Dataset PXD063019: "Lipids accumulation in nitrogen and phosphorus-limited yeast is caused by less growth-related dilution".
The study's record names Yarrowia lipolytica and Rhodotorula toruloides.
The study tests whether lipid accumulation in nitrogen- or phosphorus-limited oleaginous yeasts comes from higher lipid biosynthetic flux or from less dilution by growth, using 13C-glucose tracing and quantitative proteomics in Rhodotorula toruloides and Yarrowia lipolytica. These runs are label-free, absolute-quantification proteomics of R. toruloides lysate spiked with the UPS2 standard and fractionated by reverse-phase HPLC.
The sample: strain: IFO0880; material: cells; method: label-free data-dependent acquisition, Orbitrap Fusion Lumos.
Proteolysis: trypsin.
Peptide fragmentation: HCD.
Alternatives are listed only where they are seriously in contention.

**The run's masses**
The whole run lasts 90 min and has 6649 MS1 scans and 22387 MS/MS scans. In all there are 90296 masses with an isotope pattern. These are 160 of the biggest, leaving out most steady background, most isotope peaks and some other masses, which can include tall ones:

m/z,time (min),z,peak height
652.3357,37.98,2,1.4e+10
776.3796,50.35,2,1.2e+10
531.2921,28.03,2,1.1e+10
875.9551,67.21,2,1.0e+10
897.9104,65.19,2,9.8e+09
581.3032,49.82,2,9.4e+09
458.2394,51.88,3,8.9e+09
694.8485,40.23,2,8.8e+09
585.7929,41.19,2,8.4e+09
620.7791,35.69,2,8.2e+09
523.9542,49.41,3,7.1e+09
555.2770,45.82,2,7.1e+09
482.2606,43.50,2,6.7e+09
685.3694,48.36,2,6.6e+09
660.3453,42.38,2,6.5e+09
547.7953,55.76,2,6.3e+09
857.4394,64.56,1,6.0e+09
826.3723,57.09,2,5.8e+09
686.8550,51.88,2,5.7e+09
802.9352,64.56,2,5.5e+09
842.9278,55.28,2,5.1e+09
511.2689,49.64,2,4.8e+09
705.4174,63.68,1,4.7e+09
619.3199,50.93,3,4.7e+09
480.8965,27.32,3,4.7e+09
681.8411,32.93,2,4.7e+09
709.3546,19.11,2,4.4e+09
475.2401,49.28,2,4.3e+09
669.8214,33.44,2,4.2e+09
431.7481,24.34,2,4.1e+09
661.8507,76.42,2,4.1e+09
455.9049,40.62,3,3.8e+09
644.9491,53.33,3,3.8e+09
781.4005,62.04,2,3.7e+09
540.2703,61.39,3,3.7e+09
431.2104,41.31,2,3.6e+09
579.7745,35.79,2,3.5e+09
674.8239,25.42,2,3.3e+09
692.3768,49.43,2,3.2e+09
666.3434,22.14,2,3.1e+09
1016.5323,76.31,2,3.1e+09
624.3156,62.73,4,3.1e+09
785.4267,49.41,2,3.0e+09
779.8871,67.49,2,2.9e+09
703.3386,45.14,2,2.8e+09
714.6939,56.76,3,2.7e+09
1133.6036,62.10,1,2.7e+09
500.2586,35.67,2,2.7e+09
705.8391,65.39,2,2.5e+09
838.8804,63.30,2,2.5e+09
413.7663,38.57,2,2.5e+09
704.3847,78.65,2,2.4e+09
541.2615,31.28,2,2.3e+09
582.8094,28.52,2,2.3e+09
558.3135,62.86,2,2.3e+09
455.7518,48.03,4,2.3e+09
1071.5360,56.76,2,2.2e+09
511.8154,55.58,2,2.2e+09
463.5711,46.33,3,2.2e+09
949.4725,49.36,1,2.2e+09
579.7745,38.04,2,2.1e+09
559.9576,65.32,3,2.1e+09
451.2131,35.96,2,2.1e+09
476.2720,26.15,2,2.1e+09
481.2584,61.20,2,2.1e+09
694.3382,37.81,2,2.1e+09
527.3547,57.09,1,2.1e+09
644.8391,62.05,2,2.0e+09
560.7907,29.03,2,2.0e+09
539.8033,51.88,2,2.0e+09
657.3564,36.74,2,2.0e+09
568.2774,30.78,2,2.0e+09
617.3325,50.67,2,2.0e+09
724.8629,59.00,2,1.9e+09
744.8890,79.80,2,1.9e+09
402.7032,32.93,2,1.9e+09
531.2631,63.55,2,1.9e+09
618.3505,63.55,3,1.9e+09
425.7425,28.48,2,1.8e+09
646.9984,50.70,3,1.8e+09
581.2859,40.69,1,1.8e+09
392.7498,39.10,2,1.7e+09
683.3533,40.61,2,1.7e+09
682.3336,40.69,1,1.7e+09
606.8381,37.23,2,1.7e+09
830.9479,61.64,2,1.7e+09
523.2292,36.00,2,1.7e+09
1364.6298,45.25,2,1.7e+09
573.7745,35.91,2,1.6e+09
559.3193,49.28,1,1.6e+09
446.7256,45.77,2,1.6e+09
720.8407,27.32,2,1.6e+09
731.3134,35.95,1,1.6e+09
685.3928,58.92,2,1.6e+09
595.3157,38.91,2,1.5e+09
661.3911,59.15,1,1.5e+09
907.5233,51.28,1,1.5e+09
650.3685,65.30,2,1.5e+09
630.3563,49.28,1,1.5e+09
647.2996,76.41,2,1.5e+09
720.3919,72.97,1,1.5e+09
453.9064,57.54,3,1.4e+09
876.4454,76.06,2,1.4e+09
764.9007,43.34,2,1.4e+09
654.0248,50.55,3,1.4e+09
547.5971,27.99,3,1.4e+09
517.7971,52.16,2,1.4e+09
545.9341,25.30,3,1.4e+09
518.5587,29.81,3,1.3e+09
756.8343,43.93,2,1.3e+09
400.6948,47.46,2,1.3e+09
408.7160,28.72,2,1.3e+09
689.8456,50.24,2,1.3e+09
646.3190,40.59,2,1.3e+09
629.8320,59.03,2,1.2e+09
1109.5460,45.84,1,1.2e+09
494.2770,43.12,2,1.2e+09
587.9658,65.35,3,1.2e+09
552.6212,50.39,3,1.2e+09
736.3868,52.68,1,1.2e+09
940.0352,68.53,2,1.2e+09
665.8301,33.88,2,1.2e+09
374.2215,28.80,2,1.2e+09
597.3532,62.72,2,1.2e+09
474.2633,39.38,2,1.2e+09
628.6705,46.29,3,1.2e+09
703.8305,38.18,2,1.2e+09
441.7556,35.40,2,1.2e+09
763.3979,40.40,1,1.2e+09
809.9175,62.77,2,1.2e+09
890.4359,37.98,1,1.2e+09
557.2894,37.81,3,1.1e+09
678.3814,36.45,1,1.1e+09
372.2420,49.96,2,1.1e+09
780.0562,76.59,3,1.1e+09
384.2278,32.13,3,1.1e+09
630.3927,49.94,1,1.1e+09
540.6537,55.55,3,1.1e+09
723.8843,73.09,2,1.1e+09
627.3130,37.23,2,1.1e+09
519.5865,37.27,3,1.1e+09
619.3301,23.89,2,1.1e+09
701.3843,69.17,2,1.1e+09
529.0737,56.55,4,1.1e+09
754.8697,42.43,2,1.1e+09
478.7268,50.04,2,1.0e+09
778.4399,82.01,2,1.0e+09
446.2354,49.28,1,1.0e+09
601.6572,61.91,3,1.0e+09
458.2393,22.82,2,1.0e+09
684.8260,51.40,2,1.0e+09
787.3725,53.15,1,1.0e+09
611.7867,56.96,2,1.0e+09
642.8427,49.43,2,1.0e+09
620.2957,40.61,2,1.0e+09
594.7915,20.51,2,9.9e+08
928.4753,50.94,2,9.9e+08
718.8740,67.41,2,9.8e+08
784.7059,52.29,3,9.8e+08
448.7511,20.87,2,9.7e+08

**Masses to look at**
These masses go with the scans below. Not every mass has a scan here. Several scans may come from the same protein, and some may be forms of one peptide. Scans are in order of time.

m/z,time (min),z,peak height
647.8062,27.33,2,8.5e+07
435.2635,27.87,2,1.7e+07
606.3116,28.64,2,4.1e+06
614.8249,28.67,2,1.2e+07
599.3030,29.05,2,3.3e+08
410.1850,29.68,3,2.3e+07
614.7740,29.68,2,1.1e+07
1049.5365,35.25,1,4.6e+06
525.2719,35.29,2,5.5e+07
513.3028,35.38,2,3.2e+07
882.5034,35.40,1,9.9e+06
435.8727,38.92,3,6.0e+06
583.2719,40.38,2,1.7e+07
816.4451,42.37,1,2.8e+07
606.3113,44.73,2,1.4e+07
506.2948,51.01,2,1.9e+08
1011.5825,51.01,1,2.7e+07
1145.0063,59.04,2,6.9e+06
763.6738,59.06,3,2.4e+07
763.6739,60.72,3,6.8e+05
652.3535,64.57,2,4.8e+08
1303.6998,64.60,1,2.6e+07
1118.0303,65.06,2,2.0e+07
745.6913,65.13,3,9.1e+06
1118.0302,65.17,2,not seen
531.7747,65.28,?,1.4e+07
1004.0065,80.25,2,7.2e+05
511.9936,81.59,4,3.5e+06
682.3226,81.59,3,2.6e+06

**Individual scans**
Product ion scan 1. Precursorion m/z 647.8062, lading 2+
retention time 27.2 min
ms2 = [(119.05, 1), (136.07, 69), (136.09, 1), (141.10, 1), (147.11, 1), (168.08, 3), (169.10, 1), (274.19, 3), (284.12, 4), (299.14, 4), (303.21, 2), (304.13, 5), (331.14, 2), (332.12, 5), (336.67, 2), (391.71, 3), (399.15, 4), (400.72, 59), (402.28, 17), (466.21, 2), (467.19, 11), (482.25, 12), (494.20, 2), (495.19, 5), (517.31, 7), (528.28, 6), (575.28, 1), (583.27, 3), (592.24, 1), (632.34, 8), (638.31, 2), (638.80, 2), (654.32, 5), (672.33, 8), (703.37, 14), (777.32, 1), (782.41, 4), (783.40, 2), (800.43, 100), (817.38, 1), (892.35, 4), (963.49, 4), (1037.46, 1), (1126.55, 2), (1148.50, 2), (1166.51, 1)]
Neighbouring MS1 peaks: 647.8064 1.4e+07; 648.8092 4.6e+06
Suggested sequence: not identified

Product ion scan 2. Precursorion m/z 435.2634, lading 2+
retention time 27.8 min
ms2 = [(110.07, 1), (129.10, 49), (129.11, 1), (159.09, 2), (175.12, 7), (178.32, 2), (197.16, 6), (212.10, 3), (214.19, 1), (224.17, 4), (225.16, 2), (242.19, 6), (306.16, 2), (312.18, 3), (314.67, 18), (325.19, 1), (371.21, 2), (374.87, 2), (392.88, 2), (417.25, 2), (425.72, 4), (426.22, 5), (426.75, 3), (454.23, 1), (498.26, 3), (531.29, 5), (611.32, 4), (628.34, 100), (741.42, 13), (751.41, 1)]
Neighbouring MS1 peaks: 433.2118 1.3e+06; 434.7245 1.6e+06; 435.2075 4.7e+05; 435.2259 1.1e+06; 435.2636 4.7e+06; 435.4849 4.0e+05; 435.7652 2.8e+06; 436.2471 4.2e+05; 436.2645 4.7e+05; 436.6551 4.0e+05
Suggested sequence: KLPNLER (firm, 99%)
Source protein: RHTO0S06e01002g1_1 (RHTO0S_06e01002g, A0A061B2W1)
Assignments: [(129.11, "immonium R"), (175.12, "y1"), (212.10, "internal PN"), (214.19, "a2"), (224.17, "b2-18"), (225.16, "b2-17"), (242.19, "b2"), (306.16, "y5-17^2"), (314.67, "y5^2"), (325.19, "internal LPN"), (371.21, "y6^2"), (417.25, "y3"), (426.75, "precursor-17^2"), (454.23, "internal PNLE"), (531.29, "y4"), (628.34, "y5"), (741.42, "y6")]

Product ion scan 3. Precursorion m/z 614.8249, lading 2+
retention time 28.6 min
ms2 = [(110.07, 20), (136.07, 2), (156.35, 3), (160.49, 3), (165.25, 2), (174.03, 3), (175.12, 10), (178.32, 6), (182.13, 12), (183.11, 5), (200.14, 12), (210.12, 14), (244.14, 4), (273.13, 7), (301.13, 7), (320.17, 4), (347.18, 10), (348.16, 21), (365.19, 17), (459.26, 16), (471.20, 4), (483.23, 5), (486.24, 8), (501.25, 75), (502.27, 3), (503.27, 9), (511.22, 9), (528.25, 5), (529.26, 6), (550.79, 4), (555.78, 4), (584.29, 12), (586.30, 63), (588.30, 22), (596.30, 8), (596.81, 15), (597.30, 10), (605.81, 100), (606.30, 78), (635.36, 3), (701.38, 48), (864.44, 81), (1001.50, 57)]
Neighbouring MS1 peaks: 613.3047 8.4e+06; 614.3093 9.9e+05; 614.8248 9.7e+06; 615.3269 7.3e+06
Suggested sequence: QVHYLEGQVR (firm, 99%)
Source protein: BY PROTMAP: gi|472586274|gb|EMS23802.1| heat shock transcription factor [Rhodosporidium toruloides NP11] gi|647397640|emb|CDR40844.1| RHTO0S05e07866g1_1 [Rhodosporidium toruloides] (FGENESH: predicted gene_12.184, A0A0K3CMF8)
Assignments: [(110.07, "immonium H"), (136.07, "immonium Y"), (175.12, "y1"), (200.14, "a2"), (210.12, "b2-18"), (273.13, "internal HY-28"), (301.13, "internal HY"), (347.18, "b3-18"), (348.16, "b3-17"), (365.19, "b3"), (459.26, "y4"), (501.25, "y8^2"), (511.22, "b4-17"), (528.25, "b4"), (550.79, "y9^2"), (588.30, "y5"), (605.81, "precursor-18^2"), (606.30, "precursor-17^2"), (701.38, "y6"), (864.44, "y7"), (1001.50, "y8")]

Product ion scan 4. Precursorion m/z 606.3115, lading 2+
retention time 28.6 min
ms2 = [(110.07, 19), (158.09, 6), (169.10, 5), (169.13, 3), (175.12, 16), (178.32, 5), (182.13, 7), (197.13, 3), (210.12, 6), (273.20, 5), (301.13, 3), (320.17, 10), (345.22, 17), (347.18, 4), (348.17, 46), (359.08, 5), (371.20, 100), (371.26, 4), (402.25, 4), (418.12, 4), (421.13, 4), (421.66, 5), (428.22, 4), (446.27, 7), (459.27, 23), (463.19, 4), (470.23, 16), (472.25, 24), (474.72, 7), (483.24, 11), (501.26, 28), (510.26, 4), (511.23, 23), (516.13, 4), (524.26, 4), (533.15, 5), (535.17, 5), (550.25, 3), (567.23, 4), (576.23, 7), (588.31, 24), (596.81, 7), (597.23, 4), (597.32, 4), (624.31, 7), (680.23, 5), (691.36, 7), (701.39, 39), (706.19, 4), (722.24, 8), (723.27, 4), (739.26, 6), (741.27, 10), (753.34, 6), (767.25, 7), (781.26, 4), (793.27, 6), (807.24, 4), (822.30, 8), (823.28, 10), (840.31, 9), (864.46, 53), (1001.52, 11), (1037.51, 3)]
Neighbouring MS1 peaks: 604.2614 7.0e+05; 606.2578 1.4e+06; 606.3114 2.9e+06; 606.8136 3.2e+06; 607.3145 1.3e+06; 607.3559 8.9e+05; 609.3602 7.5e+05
Relative to scan 3, the neutral mass is about 17.03 Da lighter. Recurring here: scan 3's y1, y4, y5, y6, y7, y8 and y8^2. Moved by the same mass: scan 3's b3 to 348.17, b4 to 511.23.
Suggested sequence: (-17.03)-QVHYLEGQVR (firm, 99%)
Source protein: BY PROTMAP: gi|472586274|gb|EMS23802.1| heat shock transcription factor [Rhodosporidium toruloides NP11] gi|647397640|emb|CDR40844.1| RHTO0S05e07866g1_1 [Rhodosporidium toruloides] (FGENESH: predicted gene_12.184, A0A0K3CMF8)
Assignments: [(110.07, "immonium H"), (158.09, "y1-17"), (175.12, "y1"), (320.17, "a3"), (348.17, "b3"), (402.25, "y3"), (459.27, "y4"), (483.24, "a4"), (501.26, "y8^2"), (511.23, "b4"), (588.31, "y5"), (624.31, "b5"), (701.39, "y6"), (864.46, "y7"), (1001.52, "y8"), (1037.51, "b9")]

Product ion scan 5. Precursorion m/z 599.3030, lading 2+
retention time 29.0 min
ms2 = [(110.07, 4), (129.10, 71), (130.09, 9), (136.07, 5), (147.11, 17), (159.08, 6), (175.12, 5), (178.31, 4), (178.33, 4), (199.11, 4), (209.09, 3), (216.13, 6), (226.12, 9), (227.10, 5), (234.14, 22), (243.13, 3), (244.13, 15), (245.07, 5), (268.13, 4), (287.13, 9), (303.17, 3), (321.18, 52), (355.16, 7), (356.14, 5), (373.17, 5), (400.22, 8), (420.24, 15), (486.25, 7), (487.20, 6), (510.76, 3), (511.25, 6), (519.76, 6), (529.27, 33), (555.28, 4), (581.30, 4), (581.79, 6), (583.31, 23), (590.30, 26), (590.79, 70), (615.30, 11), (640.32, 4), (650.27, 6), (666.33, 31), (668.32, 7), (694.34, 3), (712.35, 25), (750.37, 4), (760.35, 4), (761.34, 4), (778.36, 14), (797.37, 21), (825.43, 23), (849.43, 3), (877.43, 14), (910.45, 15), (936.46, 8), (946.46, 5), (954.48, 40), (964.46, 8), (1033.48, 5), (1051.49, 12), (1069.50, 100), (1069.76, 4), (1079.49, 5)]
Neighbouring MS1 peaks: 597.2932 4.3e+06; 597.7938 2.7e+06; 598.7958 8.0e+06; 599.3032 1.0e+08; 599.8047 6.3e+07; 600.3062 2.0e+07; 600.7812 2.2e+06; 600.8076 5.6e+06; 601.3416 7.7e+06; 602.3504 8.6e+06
Suggested sequence: KDELEYVSSK (firm, 99%)
Source protein: Oxidoreductase (FGENESH: predicted gene_3.359, A0A0K3CBN1)
Assignments: [(129.10, "y1-18"), (130.09, "y1-17"), (136.07, "immonium Y"), (147.11, "y1"), (216.13, "a2"), (226.12, "b2-18"), (227.10, "b2-17"), (234.14, "y2"), (243.13, "internal EL"), (244.13, "b2"), (245.07, "internal DE"), (303.17, "y3-18"), (321.18, "y3"), (355.16, "b3-18"), (356.14, "b3-17"), (373.17, "b3"), (420.24, "y4"), (486.25, "b4"), (487.20, "internal DELE"), (583.31, "y5"), (590.30, "precursor-18^2"), (590.79, "precursor-17^2"), (615.30, "b5"), (694.34, "y6-18"), (712.35, "y6"), (760.35, "b6-18"), (761.34, "b6-17"), (778.36, "b6"), (825.43, "y7"), (849.43, "a7"), (877.43, "b7"), (936.46, "y8-18"), (954.48, "y8"), (964.46, "b8"), (1033.48, "b9-18"), (1051.49, "b9"), (1069.50, "y9")]

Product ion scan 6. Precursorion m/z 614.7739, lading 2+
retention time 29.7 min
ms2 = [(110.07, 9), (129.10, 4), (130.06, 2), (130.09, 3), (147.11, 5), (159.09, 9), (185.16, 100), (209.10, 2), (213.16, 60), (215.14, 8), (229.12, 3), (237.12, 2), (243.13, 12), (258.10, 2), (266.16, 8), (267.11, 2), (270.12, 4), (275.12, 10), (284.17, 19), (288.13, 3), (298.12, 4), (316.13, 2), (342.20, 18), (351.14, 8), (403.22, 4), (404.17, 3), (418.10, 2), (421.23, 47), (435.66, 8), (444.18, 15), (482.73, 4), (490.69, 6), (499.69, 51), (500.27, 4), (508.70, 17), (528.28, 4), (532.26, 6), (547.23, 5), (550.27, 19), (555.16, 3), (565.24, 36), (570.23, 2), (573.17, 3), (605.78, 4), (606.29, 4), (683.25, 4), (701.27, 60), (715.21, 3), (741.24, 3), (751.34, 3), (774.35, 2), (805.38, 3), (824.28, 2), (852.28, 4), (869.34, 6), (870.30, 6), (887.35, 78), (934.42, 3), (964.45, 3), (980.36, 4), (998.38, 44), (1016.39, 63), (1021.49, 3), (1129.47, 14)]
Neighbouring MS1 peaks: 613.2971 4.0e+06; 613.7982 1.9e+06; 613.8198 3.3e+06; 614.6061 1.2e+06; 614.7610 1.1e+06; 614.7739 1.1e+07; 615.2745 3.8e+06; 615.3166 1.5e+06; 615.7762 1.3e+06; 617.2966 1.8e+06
Suggested sequence: VLEWC(+47.98)EHHK (good, 90%)
Source protein: E3 ubiquitin ligase complex SCF subunit (Rt10032_c02g0881, A0A511KBS7)
Assignments: [(110.07, "immonium H"), (129.10, "y1-18"), (130.09, "y1-17"), (147.11, "y1"), (159.09, "immonium W"), (185.16, "a2"), (213.16, "b2"), (215.14, "internal LE-28"), (243.13, "internal LE"), (266.16, "y2-18"), (267.11, "internal EH"), (275.12, "internal HH"), (284.17, "y2"), (288.13, "internal EW-28"), (298.12, "internal EW-18"), (316.13, "internal EW"), (342.20, "b3"), (351.14, "y5^2"), (403.22, "y3-18"), (404.17, "internal EHH"), (418.10, "internal C(+47.98)EH"), (421.23, "y3"), (435.66, "y6-17^2"), (444.18, "y6^2"), (499.69, "y7-18^2"), (508.70, "y7^2"), (528.28, "b4"), (532.26, "y4-18"), (550.27, "y4"), (555.16, "internal C(+47.98)EHH"), (565.24, "y8^2"), (683.25, "y5-18"), (701.27, "y5"), (869.34, "y6-18"), (887.35, "y6"), (998.38, "y7-18"), (1016.39, "y7"), (1129.47, "y8")]

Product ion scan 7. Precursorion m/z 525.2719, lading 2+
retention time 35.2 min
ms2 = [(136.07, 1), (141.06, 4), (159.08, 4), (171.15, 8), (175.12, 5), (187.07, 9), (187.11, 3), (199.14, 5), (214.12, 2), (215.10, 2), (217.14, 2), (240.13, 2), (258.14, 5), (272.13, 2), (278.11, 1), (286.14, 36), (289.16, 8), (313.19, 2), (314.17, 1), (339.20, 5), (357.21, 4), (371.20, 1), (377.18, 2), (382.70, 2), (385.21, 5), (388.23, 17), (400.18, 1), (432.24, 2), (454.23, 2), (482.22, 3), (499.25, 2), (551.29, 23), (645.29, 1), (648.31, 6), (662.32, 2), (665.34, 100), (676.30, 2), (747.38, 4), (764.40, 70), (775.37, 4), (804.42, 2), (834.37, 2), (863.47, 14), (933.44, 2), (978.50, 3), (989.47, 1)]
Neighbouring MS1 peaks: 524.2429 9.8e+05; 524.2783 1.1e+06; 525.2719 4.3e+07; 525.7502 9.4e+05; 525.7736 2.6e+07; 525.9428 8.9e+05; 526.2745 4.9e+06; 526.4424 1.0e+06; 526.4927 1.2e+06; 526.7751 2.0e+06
Suggested sequence: ADVVNYVNR (firm, 99%)
Source protein: BY PROTMAP: gi|472587229|gb|EMS24728.1| regulator of G protein signaling [Rhodosporidium toruloides NP11] gi|647401153|emb|CDR47189.1| RHTO0S14e00474g1_1 [Rhodosporidium toruloides] (FGENESH: predicted gene_2.520, A0A0K3CAC6)
Assignments: [(136.07, "immonium Y"), (159.08, "a2"), (171.15, "internal VV-28"), (175.12, "y1"), (187.07, "b2"), (187.11, "internal DV-28"), (199.14, "internal VV"), (214.12, "internal VN"), (215.10, "internal DV"), (258.14, "a3"), (272.13, "y2-17"), (278.11, "internal NY"), (286.14, "b3"), (289.16, "y2"), (313.19, "internal VVN"), (314.17, "internal DVV"), (357.21, "a4"), (371.20, "y3-17"), (377.18, "internal VNY"), (382.70, "y6^2"), (385.21, "b4"), (388.23, "y3"), (432.24, "y7^2"), (482.22, "b5-17"), (499.25, "b5"), (551.29, "y4"), (645.29, "b6-17"), (648.31, "y5-17"), (662.32, "b6"), (665.34, "y5"), (747.38, "y6-17"), (764.40, "y6"), (863.47, "y7"), (978.50, "y8")]

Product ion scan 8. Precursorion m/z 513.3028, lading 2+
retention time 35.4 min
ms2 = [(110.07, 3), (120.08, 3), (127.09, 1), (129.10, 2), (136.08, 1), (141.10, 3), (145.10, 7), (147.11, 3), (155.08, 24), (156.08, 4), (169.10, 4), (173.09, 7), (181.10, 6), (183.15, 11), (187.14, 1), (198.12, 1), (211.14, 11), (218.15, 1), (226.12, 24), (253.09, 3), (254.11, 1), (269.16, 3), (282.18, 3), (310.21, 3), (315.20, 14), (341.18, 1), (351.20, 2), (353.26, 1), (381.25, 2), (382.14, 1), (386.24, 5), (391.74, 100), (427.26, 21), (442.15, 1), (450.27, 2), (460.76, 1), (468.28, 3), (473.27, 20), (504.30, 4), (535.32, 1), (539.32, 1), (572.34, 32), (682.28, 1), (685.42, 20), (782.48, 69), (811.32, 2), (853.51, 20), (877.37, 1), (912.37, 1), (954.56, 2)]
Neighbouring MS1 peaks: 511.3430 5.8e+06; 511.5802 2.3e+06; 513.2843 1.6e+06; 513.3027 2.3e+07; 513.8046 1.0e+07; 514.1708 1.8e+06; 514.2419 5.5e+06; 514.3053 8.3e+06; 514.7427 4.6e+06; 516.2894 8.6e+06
Suggested sequence: ATAPLVSAPAK (firm, 99%)
Source protein: D-arabinitol 2-dehydrogenase (AAT19DRAFT_9990, A0A2T0A1L0)
Assignments: [(129.10, "y1-18"), (141.10, "internal AP-28"), (145.10, "a2"), (147.11, "y1"), (155.08, "b2-18"), (169.10, "internal AP"), (173.09, "b2"), (183.15, "internal PL-28"), (211.14, "internal PL"), (218.15, "y2"), (226.12, "b3-18"), (282.18, "internal APL"), (310.21, "internal PLV"), (315.20, "y3"), (341.18, "b4"), (381.25, "internal APLV"), (386.24, "y4"), (391.74, "y8^2"), (427.26, "y9^2"), (468.28, "internal PLVSA"), (473.27, "y5"), (504.30, "precursor-18^2"), (535.32, "b6-18"), (572.34, "y6"), (685.42, "y7"), (782.48, "y8"), (853.51, "y9"), (954.56, "y10")]

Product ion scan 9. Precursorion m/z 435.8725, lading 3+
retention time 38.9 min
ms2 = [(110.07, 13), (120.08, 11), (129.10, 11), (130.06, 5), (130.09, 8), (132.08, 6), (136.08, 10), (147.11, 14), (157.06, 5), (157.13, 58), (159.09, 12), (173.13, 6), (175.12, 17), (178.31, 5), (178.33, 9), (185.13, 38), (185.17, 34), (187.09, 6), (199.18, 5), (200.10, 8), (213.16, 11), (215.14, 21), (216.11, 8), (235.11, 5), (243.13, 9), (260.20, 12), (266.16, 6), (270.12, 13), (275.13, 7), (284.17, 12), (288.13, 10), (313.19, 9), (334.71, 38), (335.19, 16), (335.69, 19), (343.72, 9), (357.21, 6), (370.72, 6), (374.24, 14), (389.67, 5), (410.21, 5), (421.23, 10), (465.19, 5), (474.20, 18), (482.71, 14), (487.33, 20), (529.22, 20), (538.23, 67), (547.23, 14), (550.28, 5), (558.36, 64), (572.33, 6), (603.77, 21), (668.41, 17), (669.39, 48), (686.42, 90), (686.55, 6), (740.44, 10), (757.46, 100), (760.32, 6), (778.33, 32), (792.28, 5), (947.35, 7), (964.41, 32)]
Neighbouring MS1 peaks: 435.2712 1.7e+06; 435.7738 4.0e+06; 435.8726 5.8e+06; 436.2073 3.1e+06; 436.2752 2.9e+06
Relative to scan 6, the neutral mass is about 77.06 Da heavier. Recurring here: scan 6's b2, y1, y2, y3 and y4. Moved by the same mass, divided by the ion's charge: scan 6's y5 to 778.33, y5^2 to 389.67, y6 to 964.41, y6^2 to 482.71, y7^2 to 547.23.
Suggested sequence: VLEWC(+125.05)EHHK (firm, 99%)
Source protein: E3 ubiquitin ligase complex SCF subunit (Rt10032_c02g0881, A0A511KBS7)
Assignments: [(110.07, "immonium H"), (129.10, "y1-18"), (130.09, "y1-17"), (147.11, "y1"), (159.09, "immonium W"), (185.17, "a2"), (213.16, "b2"), (266.16, "y2-18"), (284.17, "y2"), (389.67, "y5^2"), (421.23, "y3"), (474.20, "y6-17^2"), (482.71, "y6^2"), (538.23, "y7-18^2"), (547.23, "y7^2"), (550.28, "y4"), (603.77, "y8^2"), (760.32, "y5-18"), (778.33, "y5"), (964.41, "y6")]
Likely co-fragmented peptide: IAQALNLK [z=2] - b2 185.13, y2 260.20, b3 313.19, y3 374.24, y4 487.33, y5 558.36, y6 686.42, y7 757.46

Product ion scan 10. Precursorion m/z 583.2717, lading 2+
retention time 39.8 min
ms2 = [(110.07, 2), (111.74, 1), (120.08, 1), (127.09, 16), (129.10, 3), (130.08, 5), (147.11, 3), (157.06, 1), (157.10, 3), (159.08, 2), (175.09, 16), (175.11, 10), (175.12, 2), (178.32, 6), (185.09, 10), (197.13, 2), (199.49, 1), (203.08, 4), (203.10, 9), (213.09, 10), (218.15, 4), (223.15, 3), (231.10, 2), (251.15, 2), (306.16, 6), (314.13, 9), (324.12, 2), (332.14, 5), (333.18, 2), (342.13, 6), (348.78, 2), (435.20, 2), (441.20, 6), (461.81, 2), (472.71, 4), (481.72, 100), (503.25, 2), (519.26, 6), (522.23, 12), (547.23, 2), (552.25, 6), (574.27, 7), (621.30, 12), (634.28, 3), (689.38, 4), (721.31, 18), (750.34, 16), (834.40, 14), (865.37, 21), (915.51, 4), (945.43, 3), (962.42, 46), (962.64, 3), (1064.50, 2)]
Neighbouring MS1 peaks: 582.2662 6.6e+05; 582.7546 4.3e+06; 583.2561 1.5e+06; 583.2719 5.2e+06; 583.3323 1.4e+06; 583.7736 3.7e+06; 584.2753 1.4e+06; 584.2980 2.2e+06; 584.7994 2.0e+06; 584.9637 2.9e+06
Suggested sequence: TTEISDWDAK (firm, 99%)
Source protein: E3 ubiquitin ligase complex SCF subunit (Rt10032_c02g0881, A0A511KBS7)
Assignments: [(129.10, "y1-18"), (130.08, "y1-17"), (147.11, "y1"), (175.11, "a2"), (185.09, "b2-18"), (203.10, "b2"), (218.15, "y2"), (314.13, "b3-18"), (332.14, "b3"), (333.18, "y3"), (519.26, "y4"), (574.27, "precursor-18^2"), (634.28, "y5"), (721.31, "y6"), (834.40, "y7"), (945.43, "y8-18"), (1064.50, "y9")]
Likely co-fragmented peptide: AMPDEVSEMR [z=2] - b2 203.08, y2 306.16, y3 435.20, y4 522.23, y5 621.30, y6 750.34, y7 865.37, y8 962.42

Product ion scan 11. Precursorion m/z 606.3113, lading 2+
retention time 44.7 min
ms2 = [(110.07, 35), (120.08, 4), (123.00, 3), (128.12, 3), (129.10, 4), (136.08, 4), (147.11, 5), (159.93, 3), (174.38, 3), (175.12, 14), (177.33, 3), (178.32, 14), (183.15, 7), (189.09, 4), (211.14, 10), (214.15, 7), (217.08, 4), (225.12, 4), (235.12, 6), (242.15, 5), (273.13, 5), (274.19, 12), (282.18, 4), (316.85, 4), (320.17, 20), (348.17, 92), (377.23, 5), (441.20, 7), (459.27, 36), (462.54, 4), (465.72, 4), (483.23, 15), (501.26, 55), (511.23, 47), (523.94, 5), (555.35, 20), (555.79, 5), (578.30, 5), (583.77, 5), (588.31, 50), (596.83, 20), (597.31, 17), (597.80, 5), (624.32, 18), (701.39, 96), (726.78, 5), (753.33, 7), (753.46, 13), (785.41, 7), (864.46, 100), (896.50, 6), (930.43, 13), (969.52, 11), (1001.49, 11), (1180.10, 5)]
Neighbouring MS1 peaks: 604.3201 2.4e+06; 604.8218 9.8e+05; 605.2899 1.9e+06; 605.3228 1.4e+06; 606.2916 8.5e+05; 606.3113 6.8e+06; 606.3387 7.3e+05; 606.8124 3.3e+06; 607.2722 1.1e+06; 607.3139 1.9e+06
The same precursor as scan 4, but 16 min later. Shared peaks include scan 4's b4, b5, y1, y4, y5, y6, y7 and y8^2.
Suggested sequence: (-17.03)-QVHYLEGQVR (firm, 99%)
Source protein: BY PROTMAP: gi|472586274|gb|EMS23802.1| heat shock transcription factor [Rhodosporidium toruloides NP11] gi|647397640|emb|CDR40844.1| RHTO0S05e07866g1_1 [Rhodosporidium toruloides] (FGENESH: predicted gene_12.184, A0A0K3CMF8)
Assignments: [(110.07, "immonium H"), (136.08, "immonium Y"), (175.12, "y1"), (274.19, "y2"), (320.17, "a3"), (348.17, "b3"), (459.27, "y4"), (483.23, "a4"), (501.26, "y8^2"), (511.23, "b4"), (588.31, "y5"), (597.80, "precursor-17^2"), (624.32, "b5"), (701.39, "y6"), (864.46, "y7")]

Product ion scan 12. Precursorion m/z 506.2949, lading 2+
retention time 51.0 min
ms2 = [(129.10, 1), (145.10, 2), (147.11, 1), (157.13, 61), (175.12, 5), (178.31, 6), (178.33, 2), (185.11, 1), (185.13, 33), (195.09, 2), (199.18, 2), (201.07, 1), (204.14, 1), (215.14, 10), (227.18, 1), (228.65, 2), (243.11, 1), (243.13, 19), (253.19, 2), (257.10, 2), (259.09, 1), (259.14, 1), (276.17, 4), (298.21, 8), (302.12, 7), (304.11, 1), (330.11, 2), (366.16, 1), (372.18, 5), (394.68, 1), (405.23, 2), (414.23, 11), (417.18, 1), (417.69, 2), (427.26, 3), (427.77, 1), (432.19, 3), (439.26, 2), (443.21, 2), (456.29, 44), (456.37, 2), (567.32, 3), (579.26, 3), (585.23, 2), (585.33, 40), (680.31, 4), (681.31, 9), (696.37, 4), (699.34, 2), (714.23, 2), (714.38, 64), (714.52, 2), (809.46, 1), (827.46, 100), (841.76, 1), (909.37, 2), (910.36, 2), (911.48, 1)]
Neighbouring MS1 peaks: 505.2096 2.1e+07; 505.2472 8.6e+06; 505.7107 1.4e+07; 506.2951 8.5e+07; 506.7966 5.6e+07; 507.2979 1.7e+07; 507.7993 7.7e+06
Suggested sequence: AILEEPALR (firm, 99%)
Source protein: BY PROTMAP: gi|472587229|gb|EMS24728.1| regulator of G protein signaling [Rhodosporidium toruloides NP11] gi|647401153|emb|CDR47189.1| RHTO0S14e00474g1_1 [Rhodosporidium toruloides] (FGENESH: predicted gene_2.520, A0A0K3CAC6)
Assignments: [(157.13, "a2"), (175.12, "y1"), (185.13, "b2"), (199.18, "internal IL-28"), (215.14, "internal LE-28"), (227.18, "internal IL"), (228.65, "y4^2"), (243.13, "internal LE"), (298.21, "b3"), (372.18, "internal LEE"), (405.23, "y7-18^2"), (414.23, "y7^2"), (427.26, "b4"), (439.26, "y4-17"), (456.29, "y4"), (567.32, "y5-18"), (585.33, "y5"), (696.37, "y6-18"), (714.38, "y6"), (827.46, "y7")]

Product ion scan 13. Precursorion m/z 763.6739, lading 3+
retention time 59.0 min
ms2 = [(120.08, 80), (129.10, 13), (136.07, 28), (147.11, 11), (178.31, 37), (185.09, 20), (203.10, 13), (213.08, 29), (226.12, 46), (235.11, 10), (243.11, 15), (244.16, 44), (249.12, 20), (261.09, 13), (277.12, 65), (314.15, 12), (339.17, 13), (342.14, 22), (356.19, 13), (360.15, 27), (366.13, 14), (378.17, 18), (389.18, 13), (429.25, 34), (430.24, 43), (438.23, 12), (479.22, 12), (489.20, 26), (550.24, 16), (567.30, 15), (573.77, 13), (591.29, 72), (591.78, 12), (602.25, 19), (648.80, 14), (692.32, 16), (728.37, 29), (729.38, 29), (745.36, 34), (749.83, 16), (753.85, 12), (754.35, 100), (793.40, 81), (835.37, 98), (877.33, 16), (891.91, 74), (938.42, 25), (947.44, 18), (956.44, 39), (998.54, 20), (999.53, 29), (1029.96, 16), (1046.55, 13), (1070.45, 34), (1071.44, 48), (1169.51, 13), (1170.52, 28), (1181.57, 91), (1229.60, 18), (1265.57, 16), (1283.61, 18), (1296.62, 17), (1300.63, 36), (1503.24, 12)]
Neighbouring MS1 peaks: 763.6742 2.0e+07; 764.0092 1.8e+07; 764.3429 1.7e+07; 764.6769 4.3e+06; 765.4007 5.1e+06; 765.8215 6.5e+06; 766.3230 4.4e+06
Suggested sequence: ETFEIGNDSDPQYPEHWPK (firm, 99%)
Source protein: Oxidoreductase (FGENESH: predicted gene_3.359, A0A0K3CBN1)
Assignments: [(120.08, "immonium F"), (129.10, "y1-18"), (136.07, "immonium Y"), (147.11, "y1"), (203.10, "a2"), (213.08, "b2-18"), (226.12, "internal PQ"), (244.16, "y2"), (249.12, "internal TF"), (277.12, "internal FE"), (360.15, "b3-18"), (378.17, "b3"), (389.18, "internal PQY"), (430.24, "y3"), (489.20, "b4-18"), (550.24, "internal PEHW"), (567.30, "y4"), (591.29, "y9^2"), (648.80, "y10^2"), (692.32, "y11^2"), (749.83, "y12^2"), (793.40, "y6"), (835.37, "y14^2"), (891.91, "y15^2"), (956.44, "y16^2"), (1029.96, "y17^2"), (1181.57, "y9")]

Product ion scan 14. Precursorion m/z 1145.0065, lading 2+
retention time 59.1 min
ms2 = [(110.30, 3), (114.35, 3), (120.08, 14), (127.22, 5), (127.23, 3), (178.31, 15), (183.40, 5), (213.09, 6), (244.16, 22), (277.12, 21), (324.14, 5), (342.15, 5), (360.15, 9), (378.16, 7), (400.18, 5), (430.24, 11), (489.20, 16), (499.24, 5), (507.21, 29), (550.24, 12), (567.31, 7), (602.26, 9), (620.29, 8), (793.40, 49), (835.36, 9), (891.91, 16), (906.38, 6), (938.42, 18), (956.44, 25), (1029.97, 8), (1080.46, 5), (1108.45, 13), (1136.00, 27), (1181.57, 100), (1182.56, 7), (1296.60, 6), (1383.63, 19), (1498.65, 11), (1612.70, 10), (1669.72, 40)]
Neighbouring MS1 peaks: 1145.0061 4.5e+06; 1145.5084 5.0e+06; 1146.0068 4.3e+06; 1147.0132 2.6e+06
Same neutral mass as scan 13, at another charge and at about the same time. Shared peaks include scan 13's y2, y3, y4, y6, y9, y14^2, y15^2 and y17^2.
Suggested sequence: ETFEIGNDSDPQYPEHWPK (firm, 99%)
Source protein: Oxidoreductase (FGENESH: predicted gene_3.359, A0A0K3CBN1)
Assignments: [(120.08, "immonium F"), (213.09, "b2-18"), (244.16, "y2"), (277.12, "internal FE"), (324.14, "internal HW"), (360.15, "b3-18"), (378.16, "b3"), (400.18, "internal IGND"), (430.24, "y3"), (489.20, "b4-18"), (507.21, "b4"), (550.24, "internal PEHW"), (567.31, "y4"), (620.29, "b5"), (793.40, "y6"), (835.36, "y14^2"), (891.91, "y15^2"), (906.38, "b8"), (956.44, "y7"), (1029.97, "y17^2"), (1108.45, "b10"), (1136.00, "precursor-18^2"), (1181.57, "y9"), (1296.60, "y10"), (1383.63, "y11"), (1498.65, "y12"), (1612.70, "y13"), (1669.72, "y14")]

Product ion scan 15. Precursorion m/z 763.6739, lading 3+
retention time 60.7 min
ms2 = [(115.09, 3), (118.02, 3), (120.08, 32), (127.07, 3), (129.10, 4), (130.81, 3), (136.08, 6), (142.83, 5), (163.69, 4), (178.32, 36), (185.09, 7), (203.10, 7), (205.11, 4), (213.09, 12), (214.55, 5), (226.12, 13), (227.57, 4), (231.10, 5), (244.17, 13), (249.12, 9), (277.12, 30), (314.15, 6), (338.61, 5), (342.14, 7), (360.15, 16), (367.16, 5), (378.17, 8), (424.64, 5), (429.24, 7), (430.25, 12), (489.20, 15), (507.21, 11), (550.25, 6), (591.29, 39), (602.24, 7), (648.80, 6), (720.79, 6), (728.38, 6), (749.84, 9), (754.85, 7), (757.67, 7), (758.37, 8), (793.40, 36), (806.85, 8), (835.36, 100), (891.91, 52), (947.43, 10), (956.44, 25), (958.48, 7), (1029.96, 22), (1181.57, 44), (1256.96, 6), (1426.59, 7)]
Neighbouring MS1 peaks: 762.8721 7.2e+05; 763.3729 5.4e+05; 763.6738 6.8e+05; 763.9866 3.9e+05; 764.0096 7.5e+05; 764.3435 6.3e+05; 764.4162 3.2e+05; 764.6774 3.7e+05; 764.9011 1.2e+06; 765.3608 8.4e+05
Same precursor as scan 13, but 2 min later. Recurring here: that scan's y6, y9, y9^2, y10^2, y12^2, y14^2, y15^2 and y17^2.
Suggested sequence: ETFEIGNDSDPQYPEHWPK (firm, 99%)
Source protein: Oxidoreductase (FGENESH: predicted gene_3.359, A0A0K3CBN1)
Assignments: [(120.08, "immonium F"), (129.10, "y1-18"), (136.08, "immonium Y"), (203.10, "a2"), (213.09, "b2-18"), (226.12, "internal PQ"), (231.10, "b2"), (244.17, "y2"), (249.12, "internal TF"), (277.12, "internal FE"), (360.15, "b3-18"), (378.17, "b3"), (430.25, "y3"), (489.20, "b4-18"), (507.21, "b4"), (591.29, "y9^2"), (648.80, "y10^2"), (749.84, "y12^2"), (757.67, "precursor-18^3"), (793.40, "y6"), (806.85, "y13^2"), (835.36, "y14^2"), (891.91, "y15^2"), (947.43, "y16-18^2"), (1029.96, "y17^2"), (1181.57, "y9")]

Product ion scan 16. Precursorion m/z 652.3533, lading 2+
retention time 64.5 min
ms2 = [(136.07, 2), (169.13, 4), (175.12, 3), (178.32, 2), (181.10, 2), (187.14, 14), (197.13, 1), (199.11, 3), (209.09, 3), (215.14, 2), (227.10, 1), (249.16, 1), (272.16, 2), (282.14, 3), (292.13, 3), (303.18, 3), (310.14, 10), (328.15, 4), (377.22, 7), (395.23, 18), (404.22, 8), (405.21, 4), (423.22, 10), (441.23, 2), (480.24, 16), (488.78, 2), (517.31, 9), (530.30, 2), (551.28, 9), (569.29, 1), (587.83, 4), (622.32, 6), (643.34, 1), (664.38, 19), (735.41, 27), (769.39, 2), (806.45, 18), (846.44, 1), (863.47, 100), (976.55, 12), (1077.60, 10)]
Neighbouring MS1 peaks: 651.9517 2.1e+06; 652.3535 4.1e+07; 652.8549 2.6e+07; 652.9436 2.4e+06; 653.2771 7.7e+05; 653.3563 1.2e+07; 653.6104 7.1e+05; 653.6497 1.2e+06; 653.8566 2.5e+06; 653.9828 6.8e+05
Suggested sequence: EPTIGAAFLTQR (firm, 99%)
Source protein: Protein-S-isoprenylcysteine O-methyltransferase (FGENESH: predicted gene_2.309, A0A0K3C6K4)
Assignments: [(175.12, "y1"), (187.14, "internal TI-28"), (197.13, "internal TI-18"), (199.11, "a2"), (209.09, "b2-18"), (215.14, "internal TI"), (227.10, "b2"), (272.16, "internal TIG"), (303.18, "y2"), (310.14, "b3-18"), (328.15, "b3"), (404.22, "y3"), (423.22, "b4-18"), (441.23, "b4"), (480.24, "b5-18"), (488.78, "y9^2"), (517.31, "y4"), (530.30, "y10-18^2"), (551.28, "b6-18"), (569.29, "b6"), (587.83, "y11^2"), (622.32, "b7-18"), (643.34, "precursor-18^2"), (664.38, "y5"), (735.41, "y6"), (769.39, "b8-18"), (806.45, "y7"), (846.44, "y8-17"), (863.47, "y8"), (976.55, "y9"), (1077.60, "y10")]

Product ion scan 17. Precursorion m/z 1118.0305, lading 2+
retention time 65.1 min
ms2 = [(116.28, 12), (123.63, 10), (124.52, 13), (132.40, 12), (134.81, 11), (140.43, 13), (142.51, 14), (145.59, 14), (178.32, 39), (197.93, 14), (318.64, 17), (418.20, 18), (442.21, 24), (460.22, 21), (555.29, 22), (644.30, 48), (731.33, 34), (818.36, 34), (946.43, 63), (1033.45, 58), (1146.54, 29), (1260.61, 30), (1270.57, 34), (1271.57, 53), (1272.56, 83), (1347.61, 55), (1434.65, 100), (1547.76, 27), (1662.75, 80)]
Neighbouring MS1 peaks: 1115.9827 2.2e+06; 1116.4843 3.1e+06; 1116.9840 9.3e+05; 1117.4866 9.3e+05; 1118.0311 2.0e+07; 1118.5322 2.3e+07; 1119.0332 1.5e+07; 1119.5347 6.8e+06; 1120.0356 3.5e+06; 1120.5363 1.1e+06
Suggested sequence: MLNTIDLSSNLSGASSPEQDR (firm, 99%)
Source protein: Oxidoreductase (FGENESH: predicted gene_3.359, A0A0K3CBN1)
Assignments: [(418.20, "y3"), (442.21, "b4-18"), (460.22, "b4"), (555.29, "b5-18"), (644.30, "y5"), (731.33, "y6"), (818.36, "y7"), (946.43, "y9"), (1033.45, "y10"), (1146.54, "y11"), (1347.61, "y13"), (1434.65, "y14"), (1547.76, "y15"), (1662.75, "y16")]

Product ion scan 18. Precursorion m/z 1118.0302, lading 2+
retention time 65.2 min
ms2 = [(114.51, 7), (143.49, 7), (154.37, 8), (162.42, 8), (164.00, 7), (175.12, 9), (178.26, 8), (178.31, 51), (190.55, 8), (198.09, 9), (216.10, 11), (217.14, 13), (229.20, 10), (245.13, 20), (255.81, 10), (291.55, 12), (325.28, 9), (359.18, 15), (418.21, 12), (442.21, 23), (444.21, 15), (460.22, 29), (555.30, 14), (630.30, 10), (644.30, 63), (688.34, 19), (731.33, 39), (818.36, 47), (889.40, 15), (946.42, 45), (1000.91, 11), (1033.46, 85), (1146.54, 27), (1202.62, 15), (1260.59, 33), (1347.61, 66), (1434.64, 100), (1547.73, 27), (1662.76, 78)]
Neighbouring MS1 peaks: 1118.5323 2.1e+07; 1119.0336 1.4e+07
Same precursor as scan 17 and at about the same time. The peaks in common include scan 17's y7, y9, y10, y11, y13, y14, y15 and y16.
Suggested sequence: MLNTIDLSSNLSGASSPEQDR (firm, 99%)
Source protein: Oxidoreductase (FGENESH: predicted gene_3.359, A0A0K3CBN1)
Assignments: [(175.12, "y1"), (198.09, "internal NT-18"), (216.10, "internal NT"), (217.14, "a2"), (245.13, "b2"), (359.18, "b3"), (418.21, "y3"), (442.21, "b4-18"), (460.22, "b4"), (555.30, "b5-18"), (644.30, "y5"), (688.34, "b6"), (731.33, "y6"), (818.36, "y7"), (889.40, "y8"), (946.42, "y9"), (1033.46, "y10"), (1146.54, "y11"), (1202.62, "b11"), (1260.59, "y12"), (1347.61, "y13"), (1434.64, "y14"), (1547.73, "y15"), (1662.76, "y16")]

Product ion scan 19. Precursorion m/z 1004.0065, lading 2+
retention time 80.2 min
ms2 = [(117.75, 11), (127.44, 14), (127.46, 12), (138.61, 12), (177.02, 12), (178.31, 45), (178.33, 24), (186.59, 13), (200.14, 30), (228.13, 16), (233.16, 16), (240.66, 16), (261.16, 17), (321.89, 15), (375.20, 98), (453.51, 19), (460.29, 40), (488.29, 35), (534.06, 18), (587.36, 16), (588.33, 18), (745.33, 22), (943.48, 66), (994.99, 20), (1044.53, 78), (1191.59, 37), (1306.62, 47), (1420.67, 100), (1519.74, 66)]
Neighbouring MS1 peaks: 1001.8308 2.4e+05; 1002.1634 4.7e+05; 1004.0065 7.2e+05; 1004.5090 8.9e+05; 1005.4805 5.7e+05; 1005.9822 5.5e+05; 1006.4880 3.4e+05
Suggested sequence: LFNIVNDFTPEEEAQIK (firm, 99%)
Source protein: E3 ubiquitin ligase complex SCF subunit (Rt10032_c02g0881, A0A511KBS7)
Assignments: [(200.14, "internal NI-28"), (228.13, "internal NI"), (233.16, "a2"), (261.16, "b2"), (375.20, "b3"), (460.29, "a4"), (488.29, "b4"), (587.36, "b5"), (943.48, "y8"), (1044.53, "y9"), (1191.59, "y10"), (1306.62, "y11"), (1420.67, "y12"), (1519.74, "y13")]

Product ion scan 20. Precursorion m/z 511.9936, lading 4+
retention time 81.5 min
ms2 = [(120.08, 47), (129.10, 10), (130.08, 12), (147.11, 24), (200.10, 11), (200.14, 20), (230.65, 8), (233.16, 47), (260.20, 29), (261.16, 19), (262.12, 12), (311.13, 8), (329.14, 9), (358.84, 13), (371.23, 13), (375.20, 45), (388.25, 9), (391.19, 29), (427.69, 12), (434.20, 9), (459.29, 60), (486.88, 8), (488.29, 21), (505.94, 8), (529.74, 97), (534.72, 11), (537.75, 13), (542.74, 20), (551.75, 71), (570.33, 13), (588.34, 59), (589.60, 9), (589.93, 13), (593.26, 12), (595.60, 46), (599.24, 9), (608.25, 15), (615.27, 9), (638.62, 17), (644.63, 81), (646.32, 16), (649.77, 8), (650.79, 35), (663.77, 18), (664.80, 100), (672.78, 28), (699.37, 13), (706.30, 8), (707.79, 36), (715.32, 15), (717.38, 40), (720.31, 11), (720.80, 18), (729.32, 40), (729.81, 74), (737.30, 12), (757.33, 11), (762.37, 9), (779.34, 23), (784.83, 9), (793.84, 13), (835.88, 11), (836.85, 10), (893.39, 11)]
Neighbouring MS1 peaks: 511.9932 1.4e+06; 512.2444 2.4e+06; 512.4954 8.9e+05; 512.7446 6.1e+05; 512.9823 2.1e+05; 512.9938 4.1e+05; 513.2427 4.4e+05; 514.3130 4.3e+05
Against scan 19, this peptide measures about 37.95 Da heavier. Recurring here: scan 19's b2, b3 and b4.
Suggested sequence: LFNIVNDFTPEEEAQIK, carrying a calcium ion in place of two protons (+37.947 Da) at an undetermined site (good, 90%)
Source protein: E3 ubiquitin ligase complex SCF subunit (Rt10032_c02g0881, A0A511KBS7)
Assignments: [(120.08, "immonium F"), (129.10, "y1-18"), (130.08, "y1-17"), (147.11, "y1"), (200.10, "internal AQ"), (233.16, "a2"), (260.20, "y2"), (261.16, "b2"), (262.12, "internal FN"), (311.13, "internal EAQ-18"), (329.14, "internal EAQ"), (371.23, "y3-17"), (375.20, "b3"), (388.25, "y3"), (459.29, "y4"), (488.29, "b4"), (570.33, "b5-17"), (588.34, "y5"), (663.77, "y11-18^2"), (672.78, "y11^2"), (699.37, "y6-18"), (717.38, "y6"), (720.80, "y12-18^2"), (729.81, "y12^2"), (779.34, "y13^2"), (835.88, "y14^2")]

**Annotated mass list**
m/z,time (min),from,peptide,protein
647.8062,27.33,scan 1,unassigned,-
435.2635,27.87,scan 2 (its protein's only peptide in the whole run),KLPNLER,RHTO0S06e01002g1_1 (A0A061B2W1) (rests on one peptide)
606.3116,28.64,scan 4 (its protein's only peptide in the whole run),(-17.03)-QVHYLEGQVR,BY PROTMAP: gi|472586274|gb|EMS23802.1| heat shock transcription factor [Rhodosporidium toruloides NP11] gi|647397640|emb|CDR40844.1| RHTO0S05e07866g1_1 [Rhodosporidium toruloides] (A0A0K3CMF8) (rests on one peptide)
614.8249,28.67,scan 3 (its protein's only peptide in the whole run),QVHYLEGQVR,BY PROTMAP: gi|472586274|gb|EMS23802.1| heat shock transcription factor [Rhodosporidium toruloides NP11] gi|647397640|emb|CDR40844.1| RHTO0S05e07866g1_1 [Rhodosporidium toruloides] (A0A0K3CMF8) (rests on one peptide)
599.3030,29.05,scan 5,KDELEYVSSK,Oxidoreductase (A0A0K3CBN1)
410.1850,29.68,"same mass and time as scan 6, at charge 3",VLEWC(+47.98)EHHK,E3 ubiquitin ligase complex SCF subunit (A0A511KBS7)
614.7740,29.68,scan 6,VLEWC(+47.98)EHHK,E3 ubiquitin ligase complex SCF subunit (A0A511KBS7)
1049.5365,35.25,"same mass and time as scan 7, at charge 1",ADVVNYVNR,BY PROTMAP: gi|472587229|gb|EMS24728.1| regulator of G protein signaling [Rhodosporidium toruloides NP11] gi|647401153|emb|CDR47189.1| RHTO0S14e00474g1_1 [Rhodosporidium toruloides] (A0A0K3CAC6)
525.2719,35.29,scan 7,ADVVNYVNR,BY PROTMAP: gi|472587229|gb|EMS24728.1| regulator of G protein signaling [Rhodosporidium toruloides NP11] gi|647401153|emb|CDR47189.1| RHTO0S14e00474g1_1 [Rhodosporidium toruloides] (A0A0K3CAC6)
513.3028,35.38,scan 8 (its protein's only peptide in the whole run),ATAPLVSAPAK,D-arabinitol 2-dehydrogenase (A0A2T0A1L0) (rests on one peptide)
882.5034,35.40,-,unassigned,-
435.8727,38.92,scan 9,VLEWC(+125.05)EHHK,E3 ubiquitin ligase complex SCF subunit (A0A511KBS7)
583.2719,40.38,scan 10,TTEISDWDAK,E3 ubiquitin ligase complex SCF subunit (A0A511KBS7)
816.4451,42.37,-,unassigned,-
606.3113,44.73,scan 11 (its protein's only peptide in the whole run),(-17.03)-QVHYLEGQVR,BY PROTMAP: gi|472586274|gb|EMS23802.1| heat shock transcription factor [Rhodosporidium toruloides NP11] gi|647397640|emb|CDR40844.1| RHTO0S05e07866g1_1 [Rhodosporidium toruloides] (A0A0K3CMF8) (rests on one peptide)
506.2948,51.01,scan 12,AILEEPALR,BY PROTMAP: gi|472587229|gb|EMS24728.1| regulator of G protein signaling [Rhodosporidium toruloides NP11] gi|647401153|emb|CDR47189.1| RHTO0S14e00474g1_1 [Rhodosporidium toruloides] (A0A0K3CAC6)
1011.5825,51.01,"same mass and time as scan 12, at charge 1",AILEEPALR,BY PROTMAP: gi|472587229|gb|EMS24728.1| regulator of G protein signaling [Rhodosporidium toruloides NP11] gi|647401153|emb|CDR47189.1| RHTO0S14e00474g1_1 [Rhodosporidium toruloides] (A0A0K3CAC6)
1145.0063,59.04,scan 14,ETFEIGNDSDPQYPEHWPK,Oxidoreductase (A0A0K3CBN1)
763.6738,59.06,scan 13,ETFEIGNDSDPQYPEHWPK,Oxidoreductase (A0A0K3CBN1)
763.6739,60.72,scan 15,ETFEIGNDSDPQYPEHWPK,Oxidoreductase (A0A0K3CBN1)
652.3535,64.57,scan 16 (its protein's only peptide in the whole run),EPTIGAAFLTQR,Protein-S-isoprenylcysteine O-methyltransferase (A0A0K3C6K4) (rests on one peptide)
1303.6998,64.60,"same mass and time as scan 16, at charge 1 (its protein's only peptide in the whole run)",EPTIGAAFLTQR,Protein-S-isoprenylcysteine O-methyltransferase (A0A0K3C6K4) (rests on one peptide)
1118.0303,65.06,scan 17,MLNTIDLSSNLSGASSPEQDR,Oxidoreductase (A0A0K3CBN1)
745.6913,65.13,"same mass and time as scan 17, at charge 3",MLNTIDLSSNLSGASSPEQDR,Oxidoreductase (A0A0K3CBN1)
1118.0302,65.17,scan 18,MLNTIDLSSNLSGASSPEQDR,Oxidoreductase (A0A0K3CBN1)
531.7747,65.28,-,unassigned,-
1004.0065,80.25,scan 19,LFNIVNDFTPEEEAQIK,E3 ubiquitin ligase complex SCF subunit (A0A511KBS7)
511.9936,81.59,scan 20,"LFNIVNDFTPEEEAQIK plus a calcium ion in place of two protons (+37.947 Da), site not determined",E3 ubiquitin ligase complex SCF subunit (A0A511KBS7)
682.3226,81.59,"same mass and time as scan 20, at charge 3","LFNIVNDFTPEEEAQIK and a calcium ion in place of two protons (+37.947 Da), position not fixed by the fragments",E3 ubiquitin ligase complex SCF subunit (A0A511KBS7)

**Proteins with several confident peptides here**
- Scans 5, 13, 14, 15, 17 and 18: 3 peptides of Oxidoreductase (FGENESH: predicted gene_3.359, A0A0K3CBN1). These scans cover residues 1-21, 69-78 and 112-130 of its 327 residues.
- Scans 6, 9, 10, 19 and 20: 3 peptides of E3 ubiquitin ligase complex SCF subunit (Rt10032_c02g0881, A0A511KBS7). These scans cover residues 88-96, 113-122 and 169-185 of its 194 residues.
- Scans 7 and 12: 2 peptides of BY PROTMAP: gi|472587229|gb|EMS24728.1| regulator of G protein signaling [Rhodosporidium toruloides NP11] gi|647401153|emb|CDR47189.1| RHTO0S14e00474g1_1 [Rhodosporidium toruloides] (FGENESH: predicted gene_2.520, A0A0K3CAC6). These scans cover residues 459-467 and 553-561 of its 724 residues.